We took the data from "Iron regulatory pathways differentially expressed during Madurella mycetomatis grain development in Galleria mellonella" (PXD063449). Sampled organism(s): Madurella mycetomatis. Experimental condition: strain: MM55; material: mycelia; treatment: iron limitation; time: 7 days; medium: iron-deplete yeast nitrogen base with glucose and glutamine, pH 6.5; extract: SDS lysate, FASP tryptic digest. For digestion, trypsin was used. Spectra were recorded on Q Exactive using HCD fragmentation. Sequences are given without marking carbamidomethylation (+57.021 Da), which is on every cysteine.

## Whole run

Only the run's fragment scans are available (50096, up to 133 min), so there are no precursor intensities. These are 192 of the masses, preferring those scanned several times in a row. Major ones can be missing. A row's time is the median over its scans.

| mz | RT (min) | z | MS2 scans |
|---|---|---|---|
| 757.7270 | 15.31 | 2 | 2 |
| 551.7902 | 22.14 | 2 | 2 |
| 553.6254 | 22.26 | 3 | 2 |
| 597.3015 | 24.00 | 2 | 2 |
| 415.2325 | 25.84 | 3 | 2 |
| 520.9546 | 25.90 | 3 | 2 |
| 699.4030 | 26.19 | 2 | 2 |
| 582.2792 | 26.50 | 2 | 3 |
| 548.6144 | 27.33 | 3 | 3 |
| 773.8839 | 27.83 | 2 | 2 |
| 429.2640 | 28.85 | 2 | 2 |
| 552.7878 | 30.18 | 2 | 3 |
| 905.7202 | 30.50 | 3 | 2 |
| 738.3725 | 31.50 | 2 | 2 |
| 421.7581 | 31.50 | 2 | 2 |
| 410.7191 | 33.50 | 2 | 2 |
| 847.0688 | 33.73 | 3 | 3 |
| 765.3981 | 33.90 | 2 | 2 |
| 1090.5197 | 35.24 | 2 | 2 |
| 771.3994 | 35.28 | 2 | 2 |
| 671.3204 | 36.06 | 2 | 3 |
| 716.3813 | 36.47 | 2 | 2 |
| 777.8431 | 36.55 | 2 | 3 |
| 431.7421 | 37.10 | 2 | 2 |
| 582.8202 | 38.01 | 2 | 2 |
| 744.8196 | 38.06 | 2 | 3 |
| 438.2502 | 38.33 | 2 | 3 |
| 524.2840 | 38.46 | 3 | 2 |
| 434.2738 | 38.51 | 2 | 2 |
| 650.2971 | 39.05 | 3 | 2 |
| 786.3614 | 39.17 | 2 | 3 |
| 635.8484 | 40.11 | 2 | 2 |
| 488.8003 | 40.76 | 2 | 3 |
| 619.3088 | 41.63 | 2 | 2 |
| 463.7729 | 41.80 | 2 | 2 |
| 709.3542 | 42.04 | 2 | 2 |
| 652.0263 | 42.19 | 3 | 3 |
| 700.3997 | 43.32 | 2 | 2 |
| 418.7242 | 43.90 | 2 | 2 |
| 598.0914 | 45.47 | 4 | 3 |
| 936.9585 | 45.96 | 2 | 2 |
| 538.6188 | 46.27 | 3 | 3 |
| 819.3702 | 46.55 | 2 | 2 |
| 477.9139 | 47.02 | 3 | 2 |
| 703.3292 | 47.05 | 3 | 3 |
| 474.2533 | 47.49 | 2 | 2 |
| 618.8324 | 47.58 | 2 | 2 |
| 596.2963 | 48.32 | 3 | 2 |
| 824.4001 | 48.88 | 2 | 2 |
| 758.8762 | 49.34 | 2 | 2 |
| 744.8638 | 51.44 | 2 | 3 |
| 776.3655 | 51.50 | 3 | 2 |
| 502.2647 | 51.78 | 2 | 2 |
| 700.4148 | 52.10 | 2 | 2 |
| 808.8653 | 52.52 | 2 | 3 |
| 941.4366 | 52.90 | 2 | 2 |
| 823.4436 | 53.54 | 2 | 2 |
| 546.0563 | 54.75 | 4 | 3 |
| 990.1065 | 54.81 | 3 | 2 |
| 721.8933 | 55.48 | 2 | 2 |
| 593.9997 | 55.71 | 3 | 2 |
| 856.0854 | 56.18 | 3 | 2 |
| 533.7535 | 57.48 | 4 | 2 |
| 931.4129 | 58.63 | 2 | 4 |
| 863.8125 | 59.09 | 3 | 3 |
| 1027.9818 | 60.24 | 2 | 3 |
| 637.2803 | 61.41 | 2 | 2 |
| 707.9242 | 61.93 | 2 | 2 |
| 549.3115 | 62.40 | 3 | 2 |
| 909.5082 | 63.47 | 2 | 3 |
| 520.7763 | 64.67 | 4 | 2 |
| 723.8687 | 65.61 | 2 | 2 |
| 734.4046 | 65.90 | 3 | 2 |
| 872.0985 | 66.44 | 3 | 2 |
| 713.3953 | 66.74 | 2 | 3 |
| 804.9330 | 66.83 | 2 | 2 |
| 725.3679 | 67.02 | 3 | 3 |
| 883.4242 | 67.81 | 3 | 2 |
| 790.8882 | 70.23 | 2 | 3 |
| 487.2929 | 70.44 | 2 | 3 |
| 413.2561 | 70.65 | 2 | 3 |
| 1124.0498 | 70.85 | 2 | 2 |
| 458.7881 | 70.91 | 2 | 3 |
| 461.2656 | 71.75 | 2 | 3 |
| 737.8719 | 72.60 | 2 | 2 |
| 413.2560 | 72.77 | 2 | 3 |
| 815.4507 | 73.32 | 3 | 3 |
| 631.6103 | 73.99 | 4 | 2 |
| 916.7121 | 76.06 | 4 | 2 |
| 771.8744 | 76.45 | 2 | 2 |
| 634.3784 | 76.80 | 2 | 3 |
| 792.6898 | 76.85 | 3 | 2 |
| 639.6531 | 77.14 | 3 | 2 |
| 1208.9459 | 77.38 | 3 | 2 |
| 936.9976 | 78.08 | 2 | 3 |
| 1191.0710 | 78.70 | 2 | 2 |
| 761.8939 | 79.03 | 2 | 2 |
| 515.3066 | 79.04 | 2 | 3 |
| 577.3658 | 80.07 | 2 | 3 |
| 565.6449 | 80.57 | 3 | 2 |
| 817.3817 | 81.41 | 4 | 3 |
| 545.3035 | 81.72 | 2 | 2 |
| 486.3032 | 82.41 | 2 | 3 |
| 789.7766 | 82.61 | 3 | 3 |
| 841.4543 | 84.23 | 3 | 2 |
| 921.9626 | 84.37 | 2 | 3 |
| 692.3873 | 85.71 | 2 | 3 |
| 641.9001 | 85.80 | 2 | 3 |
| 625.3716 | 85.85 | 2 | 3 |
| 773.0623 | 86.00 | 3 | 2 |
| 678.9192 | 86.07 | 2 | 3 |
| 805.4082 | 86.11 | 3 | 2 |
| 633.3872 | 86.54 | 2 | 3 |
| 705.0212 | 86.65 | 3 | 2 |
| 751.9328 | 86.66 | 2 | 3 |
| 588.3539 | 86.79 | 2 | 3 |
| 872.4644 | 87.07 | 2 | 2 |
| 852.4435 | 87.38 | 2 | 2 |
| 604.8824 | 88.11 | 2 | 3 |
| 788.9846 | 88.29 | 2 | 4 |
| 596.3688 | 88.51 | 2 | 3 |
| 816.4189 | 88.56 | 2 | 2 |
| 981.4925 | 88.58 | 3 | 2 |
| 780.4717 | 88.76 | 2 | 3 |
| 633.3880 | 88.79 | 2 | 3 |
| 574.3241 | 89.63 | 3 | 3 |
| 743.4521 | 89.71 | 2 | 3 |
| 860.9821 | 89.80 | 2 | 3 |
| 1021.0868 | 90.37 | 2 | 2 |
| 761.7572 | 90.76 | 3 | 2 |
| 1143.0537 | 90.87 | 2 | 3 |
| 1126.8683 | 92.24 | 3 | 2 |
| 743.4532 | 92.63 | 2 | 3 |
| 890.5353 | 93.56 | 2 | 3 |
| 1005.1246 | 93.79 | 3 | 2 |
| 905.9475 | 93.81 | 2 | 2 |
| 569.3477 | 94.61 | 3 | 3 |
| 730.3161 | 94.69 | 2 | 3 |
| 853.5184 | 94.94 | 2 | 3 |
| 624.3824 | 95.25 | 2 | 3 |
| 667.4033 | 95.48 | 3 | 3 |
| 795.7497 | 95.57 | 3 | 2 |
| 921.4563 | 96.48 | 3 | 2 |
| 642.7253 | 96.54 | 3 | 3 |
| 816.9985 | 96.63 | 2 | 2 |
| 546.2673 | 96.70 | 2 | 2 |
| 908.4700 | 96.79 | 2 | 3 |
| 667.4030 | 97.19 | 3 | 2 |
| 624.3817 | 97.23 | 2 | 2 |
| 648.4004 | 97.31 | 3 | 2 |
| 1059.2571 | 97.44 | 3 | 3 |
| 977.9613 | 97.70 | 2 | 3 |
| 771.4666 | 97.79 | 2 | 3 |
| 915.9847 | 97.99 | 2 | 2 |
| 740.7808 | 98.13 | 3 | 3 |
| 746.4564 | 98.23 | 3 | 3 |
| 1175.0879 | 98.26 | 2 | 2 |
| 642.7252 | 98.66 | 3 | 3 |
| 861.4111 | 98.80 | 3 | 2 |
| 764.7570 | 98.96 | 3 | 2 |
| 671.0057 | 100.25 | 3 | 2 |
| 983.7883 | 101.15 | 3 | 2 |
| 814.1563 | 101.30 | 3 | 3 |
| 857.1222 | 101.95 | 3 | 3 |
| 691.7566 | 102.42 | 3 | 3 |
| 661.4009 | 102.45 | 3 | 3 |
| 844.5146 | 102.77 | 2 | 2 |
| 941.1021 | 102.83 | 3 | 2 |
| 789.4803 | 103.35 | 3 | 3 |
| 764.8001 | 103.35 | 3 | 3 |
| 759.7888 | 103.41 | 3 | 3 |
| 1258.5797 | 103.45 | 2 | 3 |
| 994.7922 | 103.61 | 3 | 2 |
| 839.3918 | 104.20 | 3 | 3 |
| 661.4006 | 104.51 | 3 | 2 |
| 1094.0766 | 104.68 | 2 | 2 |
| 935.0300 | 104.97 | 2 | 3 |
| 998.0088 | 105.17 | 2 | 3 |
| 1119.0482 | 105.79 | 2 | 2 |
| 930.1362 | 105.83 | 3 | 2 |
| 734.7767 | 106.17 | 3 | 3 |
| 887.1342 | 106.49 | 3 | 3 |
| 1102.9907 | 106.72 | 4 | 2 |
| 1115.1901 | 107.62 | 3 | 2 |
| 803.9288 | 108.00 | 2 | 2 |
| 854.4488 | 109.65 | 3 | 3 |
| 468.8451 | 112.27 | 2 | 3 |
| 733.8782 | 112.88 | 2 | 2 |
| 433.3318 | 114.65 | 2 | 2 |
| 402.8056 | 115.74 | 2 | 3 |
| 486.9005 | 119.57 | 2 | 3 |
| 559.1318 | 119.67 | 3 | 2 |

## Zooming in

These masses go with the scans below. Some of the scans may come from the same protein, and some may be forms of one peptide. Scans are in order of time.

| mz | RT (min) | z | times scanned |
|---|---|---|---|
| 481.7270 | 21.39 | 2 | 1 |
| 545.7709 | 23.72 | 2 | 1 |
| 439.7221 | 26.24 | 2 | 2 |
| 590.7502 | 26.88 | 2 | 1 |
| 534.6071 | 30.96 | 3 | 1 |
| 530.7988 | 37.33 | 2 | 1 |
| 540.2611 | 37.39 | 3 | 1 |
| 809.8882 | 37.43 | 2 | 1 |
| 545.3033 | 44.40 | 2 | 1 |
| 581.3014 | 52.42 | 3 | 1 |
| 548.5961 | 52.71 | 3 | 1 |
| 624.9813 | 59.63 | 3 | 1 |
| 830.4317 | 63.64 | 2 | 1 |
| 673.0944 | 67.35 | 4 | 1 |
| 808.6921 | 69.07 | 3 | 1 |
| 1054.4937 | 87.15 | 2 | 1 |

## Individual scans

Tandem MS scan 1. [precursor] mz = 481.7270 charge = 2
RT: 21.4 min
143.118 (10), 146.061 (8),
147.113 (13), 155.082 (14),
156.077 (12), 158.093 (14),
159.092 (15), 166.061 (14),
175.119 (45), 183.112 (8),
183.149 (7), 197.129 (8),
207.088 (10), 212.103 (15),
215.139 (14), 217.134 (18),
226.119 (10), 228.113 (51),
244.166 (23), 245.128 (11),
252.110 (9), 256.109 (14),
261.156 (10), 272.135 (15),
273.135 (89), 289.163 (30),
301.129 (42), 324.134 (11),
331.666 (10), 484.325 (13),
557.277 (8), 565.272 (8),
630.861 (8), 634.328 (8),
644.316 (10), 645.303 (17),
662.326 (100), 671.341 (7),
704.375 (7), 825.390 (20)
Rank 1: HYPFENR (99%)
Explained peaks: 662.326 is y5; 273.135 is a2; 175.119 is y1; 301.129 is b2; 289.163 is y2; 825.390 is y6; 217.134 is internal PF-CO; 645.303 is y5-NH3; 272.135 is y2-NH3; 158.093 is y1-NH3; 245.128 is internal PF; 644.316 is y5-H2O; 331.666 is y5 2+; 565.272 is y4

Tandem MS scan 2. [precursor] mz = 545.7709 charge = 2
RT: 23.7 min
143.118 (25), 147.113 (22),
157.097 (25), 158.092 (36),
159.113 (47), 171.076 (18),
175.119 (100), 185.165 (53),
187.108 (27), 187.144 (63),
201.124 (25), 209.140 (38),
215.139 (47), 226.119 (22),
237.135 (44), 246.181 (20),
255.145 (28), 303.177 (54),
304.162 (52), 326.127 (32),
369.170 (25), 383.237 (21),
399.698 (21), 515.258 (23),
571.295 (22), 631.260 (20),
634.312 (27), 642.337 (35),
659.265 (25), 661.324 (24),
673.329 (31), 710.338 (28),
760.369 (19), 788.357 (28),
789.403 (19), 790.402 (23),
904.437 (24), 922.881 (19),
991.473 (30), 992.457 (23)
Rank 1: VSDFAGMHVK (99%)
Explained peaks: 159.113 is a2; 642.337 is y6; 326.127 is internal GMH; 991.473 is y9; 187.108 is b2; 904.437 is y8; 147.113 is y1; 571.295 is y5; 383.237 is y3; 246.181 is y2; 789.403 is y7

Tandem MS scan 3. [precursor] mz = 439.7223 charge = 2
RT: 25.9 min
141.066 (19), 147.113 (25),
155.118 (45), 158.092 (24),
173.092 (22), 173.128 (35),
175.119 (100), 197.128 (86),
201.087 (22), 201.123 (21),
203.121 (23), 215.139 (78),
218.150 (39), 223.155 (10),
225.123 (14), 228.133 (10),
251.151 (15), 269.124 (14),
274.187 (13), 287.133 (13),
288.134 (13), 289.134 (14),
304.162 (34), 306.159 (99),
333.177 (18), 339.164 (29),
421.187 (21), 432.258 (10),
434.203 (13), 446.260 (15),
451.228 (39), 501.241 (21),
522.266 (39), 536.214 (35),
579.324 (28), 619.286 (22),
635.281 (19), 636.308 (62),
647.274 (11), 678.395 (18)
Rank 1: ELNAFER (95%)
Explained peaks: 175.119 is y1; 215.139 is a2; 636.308 is y5; 522.266 is y4; 451.228 is y3; 304.162 is y2; 339.164 is b3-H2O; 158.092 is y1-NH3; 619.286 is y5-NH3; 225.123 is b2-H2O; 287.133 is y2-NH3; 434.203 is y3-NH3

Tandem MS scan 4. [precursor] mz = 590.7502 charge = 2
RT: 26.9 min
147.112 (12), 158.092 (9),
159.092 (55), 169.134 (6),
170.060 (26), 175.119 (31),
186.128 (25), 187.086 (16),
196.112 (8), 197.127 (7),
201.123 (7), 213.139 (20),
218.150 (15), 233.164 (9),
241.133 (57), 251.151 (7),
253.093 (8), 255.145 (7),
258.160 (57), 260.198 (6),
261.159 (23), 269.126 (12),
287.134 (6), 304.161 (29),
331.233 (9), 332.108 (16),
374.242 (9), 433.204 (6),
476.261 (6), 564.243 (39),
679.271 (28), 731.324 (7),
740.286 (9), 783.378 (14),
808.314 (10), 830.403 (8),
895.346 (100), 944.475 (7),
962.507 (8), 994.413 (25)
Rank 1: WVSEDMEER (99%)
Explained peaks: 895.346 is y7; 258.160 is a2; 159.092 is Imm-W; 564.243 is y4; 175.119 is y1; 304.161 is y2; 679.271 is y5; 994.413 is y8; 332.108 is internal SED; 808.314 is y6; 158.092 is y1-NH3; 287.134 is y2-NH3; 433.204 is y3

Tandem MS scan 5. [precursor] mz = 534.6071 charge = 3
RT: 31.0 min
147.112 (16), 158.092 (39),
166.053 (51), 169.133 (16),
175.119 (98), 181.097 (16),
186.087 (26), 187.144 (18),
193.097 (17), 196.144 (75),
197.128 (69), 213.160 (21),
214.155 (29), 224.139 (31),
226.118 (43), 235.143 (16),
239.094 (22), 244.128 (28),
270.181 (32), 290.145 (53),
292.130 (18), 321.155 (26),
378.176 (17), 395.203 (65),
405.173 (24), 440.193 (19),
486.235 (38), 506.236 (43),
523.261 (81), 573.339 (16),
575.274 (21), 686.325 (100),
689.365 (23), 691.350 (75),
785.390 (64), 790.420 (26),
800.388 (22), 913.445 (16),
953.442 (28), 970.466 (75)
Rank 1: QLFDKGQVYQGYR (99%)
Explained peaks: 686.325 is y5; 175.119 is y1; 523.261 is y4; 970.466 is y8; 395.203 is y3; 785.390 is y6; 506.236 is y4-NH3; 158.092 is y1-NH3; 486.235 is b4-H2O; 224.139 is b2-H2O; 214.155 is a2; 953.442 is y8-NH3; 244.128 is internal DK; 321.155 is y2-NH3; 186.087 is internal GQ; 689.365 is b6; 800.388 is b7-NH3; 292.130 is internal YQ; 378.176 is y3-NH3; 913.445 is y7

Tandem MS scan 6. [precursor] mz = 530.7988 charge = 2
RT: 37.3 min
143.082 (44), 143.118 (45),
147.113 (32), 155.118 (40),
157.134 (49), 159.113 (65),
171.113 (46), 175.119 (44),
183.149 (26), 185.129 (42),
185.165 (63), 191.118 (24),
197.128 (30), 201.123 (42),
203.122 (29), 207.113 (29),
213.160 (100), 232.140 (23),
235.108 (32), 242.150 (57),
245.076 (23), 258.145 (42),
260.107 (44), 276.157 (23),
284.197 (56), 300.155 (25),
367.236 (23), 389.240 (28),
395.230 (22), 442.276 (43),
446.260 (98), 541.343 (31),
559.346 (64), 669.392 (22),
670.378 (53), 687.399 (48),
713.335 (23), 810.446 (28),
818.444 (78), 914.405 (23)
Rank 1: AAVMQLGLEK isolated at M+1 (99%)
Explained peaks: 446.260 is y4; 818.444 is y7; 559.346 is y5; 242.150 is b3; 284.197 is internal LGL; 670.378 is y6-NH3; 687.399 is y6; 143.082 is b2; 258.145 is y2-H2O; 147.113 is y1; 389.240 is y3; 300.155 is internal GLE; 276.157 is y2; 669.392 is y6-H2O

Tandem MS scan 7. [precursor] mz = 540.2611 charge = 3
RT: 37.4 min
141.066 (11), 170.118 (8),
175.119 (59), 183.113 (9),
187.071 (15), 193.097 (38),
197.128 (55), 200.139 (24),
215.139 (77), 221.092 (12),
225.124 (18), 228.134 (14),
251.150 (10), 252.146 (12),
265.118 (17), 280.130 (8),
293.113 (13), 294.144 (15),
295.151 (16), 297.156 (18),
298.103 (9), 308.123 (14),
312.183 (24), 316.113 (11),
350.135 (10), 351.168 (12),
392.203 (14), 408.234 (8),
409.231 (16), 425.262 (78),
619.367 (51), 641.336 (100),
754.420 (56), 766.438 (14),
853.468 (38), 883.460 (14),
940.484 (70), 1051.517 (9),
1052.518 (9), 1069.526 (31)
Rank 1: ELSGYEGEITDLHR (99%)
Explained peaks: 641.336 is y5; 425.262 is y3; 215.139 is a2; 940.484 is y8; 175.119 is y1; 754.420 is y6; 193.097 is internal GY-CO; 1069.526 is y9; 225.124 is b2-H2O; 265.118 is internal YE-CO; 295.151 is y2-NH3; 187.071 is internal EG; 308.123 is internal SGY; 883.460 is y7; 293.113 is internal YE; 221.092 is internal GY; 316.113 is internal EGE; 350.135 is internal GYE; 251.150 is internal LH; 298.103 is internal EGE-H2O; 1052.518 is y9-H2O M+1; 1051.517 is y9-H2O; 408.234 is y3-NH3

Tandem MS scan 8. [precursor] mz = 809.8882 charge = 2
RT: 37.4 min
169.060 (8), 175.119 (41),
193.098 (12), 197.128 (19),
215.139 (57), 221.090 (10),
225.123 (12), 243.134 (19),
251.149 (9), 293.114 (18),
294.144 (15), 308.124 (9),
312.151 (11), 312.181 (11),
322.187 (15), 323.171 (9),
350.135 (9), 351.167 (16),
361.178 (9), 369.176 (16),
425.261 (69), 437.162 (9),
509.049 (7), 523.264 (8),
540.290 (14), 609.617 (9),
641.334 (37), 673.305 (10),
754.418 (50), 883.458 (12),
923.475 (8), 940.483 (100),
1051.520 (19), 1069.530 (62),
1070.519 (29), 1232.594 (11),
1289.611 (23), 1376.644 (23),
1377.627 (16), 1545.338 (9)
Same neutral mass as scan 7, at another charge and at about the same time. Recurring here: that scan's y1, y3, y5, y6, y7, y8 and y9.
Rank 1: ELSGYEGEITDLHR (99%)
Explained peaks: 940.483 is y8; 425.261 is y3; 1069.530 is y9; 215.139 is a2; 754.418 is y6; 175.119 is y1; 641.334 is y5; 1376.644 is y12; 1289.611 is y11; 243.134 is b2; 1051.520 is y9-H2O; 293.114 is internal YE; 369.176 is b4-H2O; 540.290 is y4; 193.098 is internal GY-CO; 883.458 is y7; 225.123 is b2-H2O; 312.181 is y2; 1232.594 is y10; 312.151 is b3-H2O; 221.090 is internal GY; 350.135 is internal GYE; 251.149 is internal LH; 308.124 is internal SGY; 523.264 is y4-NH3

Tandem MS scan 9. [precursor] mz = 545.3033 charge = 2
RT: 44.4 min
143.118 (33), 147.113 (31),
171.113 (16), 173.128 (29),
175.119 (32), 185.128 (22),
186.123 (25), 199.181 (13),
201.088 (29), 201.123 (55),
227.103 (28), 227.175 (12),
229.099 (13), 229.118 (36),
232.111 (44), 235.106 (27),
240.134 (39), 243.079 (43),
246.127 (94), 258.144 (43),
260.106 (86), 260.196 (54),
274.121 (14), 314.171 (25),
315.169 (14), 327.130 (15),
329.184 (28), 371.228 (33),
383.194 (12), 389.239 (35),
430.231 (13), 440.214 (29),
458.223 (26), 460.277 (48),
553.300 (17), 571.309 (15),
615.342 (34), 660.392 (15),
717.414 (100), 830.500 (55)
Rank 1: VCIGSIAELK (99%)
Explained peaks: 717.414 is y7; 260.106 is b2; 830.500 is y8; 260.196 is y2; 460.277 is y4; 232.111 is a2; 258.144 is internal IGS; 240.134 is internal IGS-H2O; 389.239 is y3; 371.228 is y3-H2O; 147.113 is y1; 329.184 is internal GSIA; 314.171 is internal IAE; 660.392 is y6

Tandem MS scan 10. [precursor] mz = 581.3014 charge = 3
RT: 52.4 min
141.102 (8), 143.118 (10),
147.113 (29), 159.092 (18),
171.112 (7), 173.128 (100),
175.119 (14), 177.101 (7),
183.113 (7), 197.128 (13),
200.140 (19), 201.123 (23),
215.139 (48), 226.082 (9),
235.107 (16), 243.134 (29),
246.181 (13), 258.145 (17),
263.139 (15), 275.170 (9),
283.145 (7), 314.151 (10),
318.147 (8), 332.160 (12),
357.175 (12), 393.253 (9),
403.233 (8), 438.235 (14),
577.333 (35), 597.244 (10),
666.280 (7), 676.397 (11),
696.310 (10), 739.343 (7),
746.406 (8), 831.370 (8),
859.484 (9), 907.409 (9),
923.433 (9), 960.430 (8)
Rank 1: LENIEGSHWVPSFVK (99%)
Explained peaks: 215.139 is a2; 577.333 is y5; 147.113 is y1; 243.134 is b2; 159.092 is Imm-W; 197.128 is y3 2+; 246.181 is y2; 357.175 is b3; 332.160 is internal PSF; 676.397 is y6; 314.151 is internal PSF-H2O; 393.253 is y3

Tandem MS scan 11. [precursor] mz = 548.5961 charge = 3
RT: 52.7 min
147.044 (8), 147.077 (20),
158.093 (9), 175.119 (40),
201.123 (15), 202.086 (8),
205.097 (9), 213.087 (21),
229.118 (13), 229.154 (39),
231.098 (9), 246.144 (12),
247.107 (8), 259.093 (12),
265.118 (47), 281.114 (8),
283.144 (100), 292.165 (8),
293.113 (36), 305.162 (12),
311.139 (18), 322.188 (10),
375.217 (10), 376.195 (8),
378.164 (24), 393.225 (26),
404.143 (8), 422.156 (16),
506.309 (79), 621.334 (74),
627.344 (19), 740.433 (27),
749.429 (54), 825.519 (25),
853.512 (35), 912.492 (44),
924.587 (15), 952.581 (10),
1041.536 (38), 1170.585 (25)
Rank 1: YFYEEYKDIAFR (99%)
Explained peaks: 283.144 is a2; 506.309 is y4; 621.334 is y5; 749.429 is y6; 265.118 is internal YE-CO; 912.492 is y7; 175.119 is y1; 1041.536 is y8; 293.113 is internal YE; 393.225 is y3; 1170.585 is y9; 311.139 is b2; 422.156 is internal YEE; 201.123 is internal DI-CO; 229.118 is internal DI; 259.093 is internal EE; 305.162 is y2-NH3; 322.188 is y2; 375.217 is y6 2+; 158.093 is y1-NH3; 231.098 is internal EE-CO; 404.143 is internal YEE-H2O; 376.195 is y3-NH3; 292.165 is internal YK

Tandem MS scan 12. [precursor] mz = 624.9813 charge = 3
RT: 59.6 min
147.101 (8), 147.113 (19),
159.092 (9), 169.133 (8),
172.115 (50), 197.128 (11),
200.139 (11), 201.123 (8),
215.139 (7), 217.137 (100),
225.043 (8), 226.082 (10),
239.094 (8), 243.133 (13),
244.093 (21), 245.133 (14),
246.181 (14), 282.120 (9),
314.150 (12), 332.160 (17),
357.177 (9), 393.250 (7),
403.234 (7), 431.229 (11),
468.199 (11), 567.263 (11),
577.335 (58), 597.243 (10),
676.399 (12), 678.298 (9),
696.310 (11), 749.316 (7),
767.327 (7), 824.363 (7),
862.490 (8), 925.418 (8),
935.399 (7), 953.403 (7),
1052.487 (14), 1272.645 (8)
Against scan 10, the neutral mass is about 131.04 Da heavier. The peaks in common include that scan's y1, y2, y3, y3 2+, y5 and y6.
Rank 1: MLENIEGSHWVPSFVK (99%)
Explained peaks: 217.137 is a2; 577.335 is y5; 244.093 is internal EN; 147.113 is y1; 332.160 is internal PSF; 246.181 is y2; 245.133 is b2; 243.133 is internal LE; 314.150 is internal PSF-H2O; 676.399 is y6; 431.229 is internal VPSF; 197.128 is y3 2+; 468.199 is internal GSHW; 226.082 is internal EN-H2O; 357.177 is internal LEN; 282.120 is internal GSH; 159.092 is Imm-W; 862.490 is y7; 1272.645 is y11; 215.139 is internal LE-CO; 393.250 is y3

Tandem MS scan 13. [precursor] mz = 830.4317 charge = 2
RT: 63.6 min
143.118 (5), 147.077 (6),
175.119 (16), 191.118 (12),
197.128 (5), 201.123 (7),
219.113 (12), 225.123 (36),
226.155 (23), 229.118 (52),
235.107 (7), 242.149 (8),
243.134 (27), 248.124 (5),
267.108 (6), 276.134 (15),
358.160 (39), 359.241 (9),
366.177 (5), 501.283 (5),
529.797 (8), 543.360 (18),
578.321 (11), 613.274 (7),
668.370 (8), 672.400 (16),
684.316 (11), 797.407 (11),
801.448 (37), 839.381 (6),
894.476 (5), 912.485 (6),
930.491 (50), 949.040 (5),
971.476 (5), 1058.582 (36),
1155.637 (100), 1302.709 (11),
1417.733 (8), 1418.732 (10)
Rank 1: (ac)-SIDFPKEEEAIIAR (99%)
Explained peaks: 1155.637 is y10; 229.118 is internal ID; 930.491 is y8; 358.160 is b3; 801.448 is y7; 1058.582 is y9; 225.123 is b2-H2O; 243.134 is b2; 226.155 is internal PK; 543.360 is y5; 672.400 is y6; 175.119 is y1; 684.316 is internal PKEEEA; 1302.709 is y11; 578.321 is y10 2+; 1418.732 is y12 M+1; 359.241 is y3; 1417.733 is y12; 529.797 is y9 2+; 201.123 is internal ID-CO; 912.485 is y8-H2O

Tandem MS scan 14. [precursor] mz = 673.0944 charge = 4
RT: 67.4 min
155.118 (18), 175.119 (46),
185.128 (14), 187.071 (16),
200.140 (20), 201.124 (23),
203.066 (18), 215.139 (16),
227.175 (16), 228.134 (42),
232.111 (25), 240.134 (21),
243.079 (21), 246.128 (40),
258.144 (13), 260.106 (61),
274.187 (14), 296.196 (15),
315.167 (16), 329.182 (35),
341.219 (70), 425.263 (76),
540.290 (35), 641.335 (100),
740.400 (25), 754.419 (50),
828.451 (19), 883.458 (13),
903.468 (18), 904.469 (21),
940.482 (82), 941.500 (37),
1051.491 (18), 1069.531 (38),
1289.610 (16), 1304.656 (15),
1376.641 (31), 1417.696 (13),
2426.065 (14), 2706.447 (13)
Compared with scan 8, the neutral mass is about 1070.59 Da heavier. Recurring here: scan 8's y4, y5, y6, y7, y8, y9, y11 and y12.
Rank 1: VCIGSIAELKELSGYEGEITDLHR (90%)
Explained peaks: 641.335 is y5; 940.482 is y8; 425.263 is y3; 260.106 is b2; 754.419 is y6; 175.119 is y1; 1069.531 is y9; 540.290 is y4; 329.182 is internal GSIA; 1376.641 is y12; 232.111 is a2; 201.124 is internal SI; 240.134 is internal KE-H2O; 1289.610 is y11; 187.071 is internal EG; 215.139 is internal IT; 185.128 is internal IA; 258.144 is internal KE; 883.458 is y7

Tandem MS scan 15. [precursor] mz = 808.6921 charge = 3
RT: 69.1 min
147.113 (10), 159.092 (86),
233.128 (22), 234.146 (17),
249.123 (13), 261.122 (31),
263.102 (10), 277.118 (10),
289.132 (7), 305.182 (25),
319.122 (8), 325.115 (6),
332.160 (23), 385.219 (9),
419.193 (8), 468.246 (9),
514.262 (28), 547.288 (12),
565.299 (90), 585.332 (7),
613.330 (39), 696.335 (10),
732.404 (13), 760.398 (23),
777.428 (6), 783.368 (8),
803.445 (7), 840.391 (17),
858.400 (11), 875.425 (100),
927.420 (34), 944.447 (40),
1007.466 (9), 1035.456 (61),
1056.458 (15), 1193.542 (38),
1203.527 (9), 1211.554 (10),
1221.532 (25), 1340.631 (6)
Rank 1: RVEEVFDCWFESGSMPYASK (99%)
Explained peaks: 875.425 is b7; 565.299 is y5; 159.092 is Imm-W; 1035.456 is b8; 613.330 is b5; 1193.542 is a9; 927.420 is y9; 261.122 is internal PY; 514.262 is b4; 1221.532 is b9; 305.182 is y3; 332.160 is internal PYA; 760.398 is b6; 233.128 is internal PY-CO; 234.146 is y2; 840.391 is y8; 1056.458 is y10; 249.123 is b4-NH3 2+; 732.404 is a6; 547.288 is y5-H2O; 858.400 is b7-NH3; 277.118 is internal FE; 263.102 is internal FD; 696.335 is y6; 147.113 is y1; 1007.466 is a8; 1203.527 is y11; 468.246 is y4; 385.219 is b3; 419.193 is internal PYAS; 783.368 is y7; 585.332 is a5

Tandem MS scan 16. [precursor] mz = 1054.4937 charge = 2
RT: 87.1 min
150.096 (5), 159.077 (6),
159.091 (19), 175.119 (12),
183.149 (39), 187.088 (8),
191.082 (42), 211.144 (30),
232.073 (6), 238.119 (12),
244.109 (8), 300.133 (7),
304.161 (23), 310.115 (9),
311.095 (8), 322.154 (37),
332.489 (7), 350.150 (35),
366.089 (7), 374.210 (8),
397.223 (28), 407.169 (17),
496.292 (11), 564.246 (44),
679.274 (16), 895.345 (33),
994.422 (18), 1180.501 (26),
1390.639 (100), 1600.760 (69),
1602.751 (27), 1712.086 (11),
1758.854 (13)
Compared with scan 4, this peptide measures about 927.49 Da heavier. The peaks in common include that scan's y1, y2, y4, y5, y7 and y8.
Rank 1: YWGTPIPLWVSEDMEER (99%)
Explained peaks: 1390.639 is y11; 1600.760 is y13; 564.246 is y4; 183.149 is internal PI-CO; 322.154 is a2; 350.150 is b2; 895.345 is y7; 211.144 is internal PI; 397.223 is internal PLW; 1180.501 is y9; 304.161 is y2; 159.091 is Imm-W; 994.422 is y8; 407.169 is b3; 679.274 is y5; 1758.854 is y15; 175.119 is y1; 496.292 is internal PLWV; 244.109 is internal WG; 159.077 is internal GT

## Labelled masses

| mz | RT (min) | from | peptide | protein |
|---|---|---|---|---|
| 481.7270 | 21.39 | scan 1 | HYPFENR | Isoleucine--tRNA ligase, cytoplasmic (A0A175WCW8) |
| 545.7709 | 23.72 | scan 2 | VSDFAGMHVK | Isoleucine--tRNA ligase, cytoplasmic (A0A175WCW8) |
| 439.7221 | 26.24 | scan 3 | ELNAFER | Isoleucine--tRNA ligase, cytoplasmic (A0A175WCW8) |
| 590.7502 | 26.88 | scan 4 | WVSEDMEER | Isoleucine--tRNA ligase, cytoplasmic (A0A175WCW8) |
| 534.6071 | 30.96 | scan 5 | QLFDKGQVYQGYR | Isoleucine--tRNA ligase, cytoplasmic (A0A175WCW8) |
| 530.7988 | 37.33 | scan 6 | AAVMQLGLEK isolated at M+1 | Isoleucine--tRNA ligase, cytoplasmic (A0A175WCW8) |
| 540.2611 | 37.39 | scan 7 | ELSGYEGEITDLHR | Isoleucine--tRNA ligase, cytoplasmic (A0A175WCW8) |
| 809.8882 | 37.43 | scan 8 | ELSGYEGEITDLHR | Isoleucine--tRNA ligase, cytoplasmic (A0A175WCW8) |
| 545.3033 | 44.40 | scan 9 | VCIGSIAELK | Isoleucine--tRNA ligase, cytoplasmic (A0A175WCW8) |
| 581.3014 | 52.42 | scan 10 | LENIEGSHWVPSFVK | Isoleucine--tRNA ligase, cytoplasmic (A0A175WCW8) |
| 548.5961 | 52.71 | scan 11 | YFYEEYKDIAFR | Isoleucine--tRNA ligase, cytoplasmic (A0A175WCW8) |
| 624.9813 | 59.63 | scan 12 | MLENIEGSHWVPSFVK | Isoleucine--tRNA ligase, cytoplasmic (A0A175WCW8) |
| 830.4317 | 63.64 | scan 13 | (ac)-SIDFPKEEEAIIAR | Isoleucine--tRNA ligase, cytoplasmic (A0A175WCW8) |
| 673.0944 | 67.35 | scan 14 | VCIGSIAELKELSGYEGEITDLHR | Isoleucine--tRNA ligase, cytoplasmic (A0A175WCW8) |
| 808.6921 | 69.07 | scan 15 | RVEEVFDCWFESGSMPYASK | Isoleucine--tRNA ligase, cytoplasmic (A0A175WCW8) |
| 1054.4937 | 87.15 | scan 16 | YWGTPIPLWVSEDMEER | Isoleucine--tRNA ligase, cytoplasmic (A0A175WCW8) |

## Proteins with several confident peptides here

- Scans 1, 2, 3, 4, 5, 6, 7, 8, 9, 10, 11, 12, 13, 14, 15 and 16: 15 peptides of Isoleucine--tRNA ligase, cytoplasmic (MMYC01_202023, A0A175WCW8). These scans cover residues 2-15, 18-24, 100-109, 159-171, 291-302, 358-367, 422-437, 458-498 and 517-543 of its 1079 residues.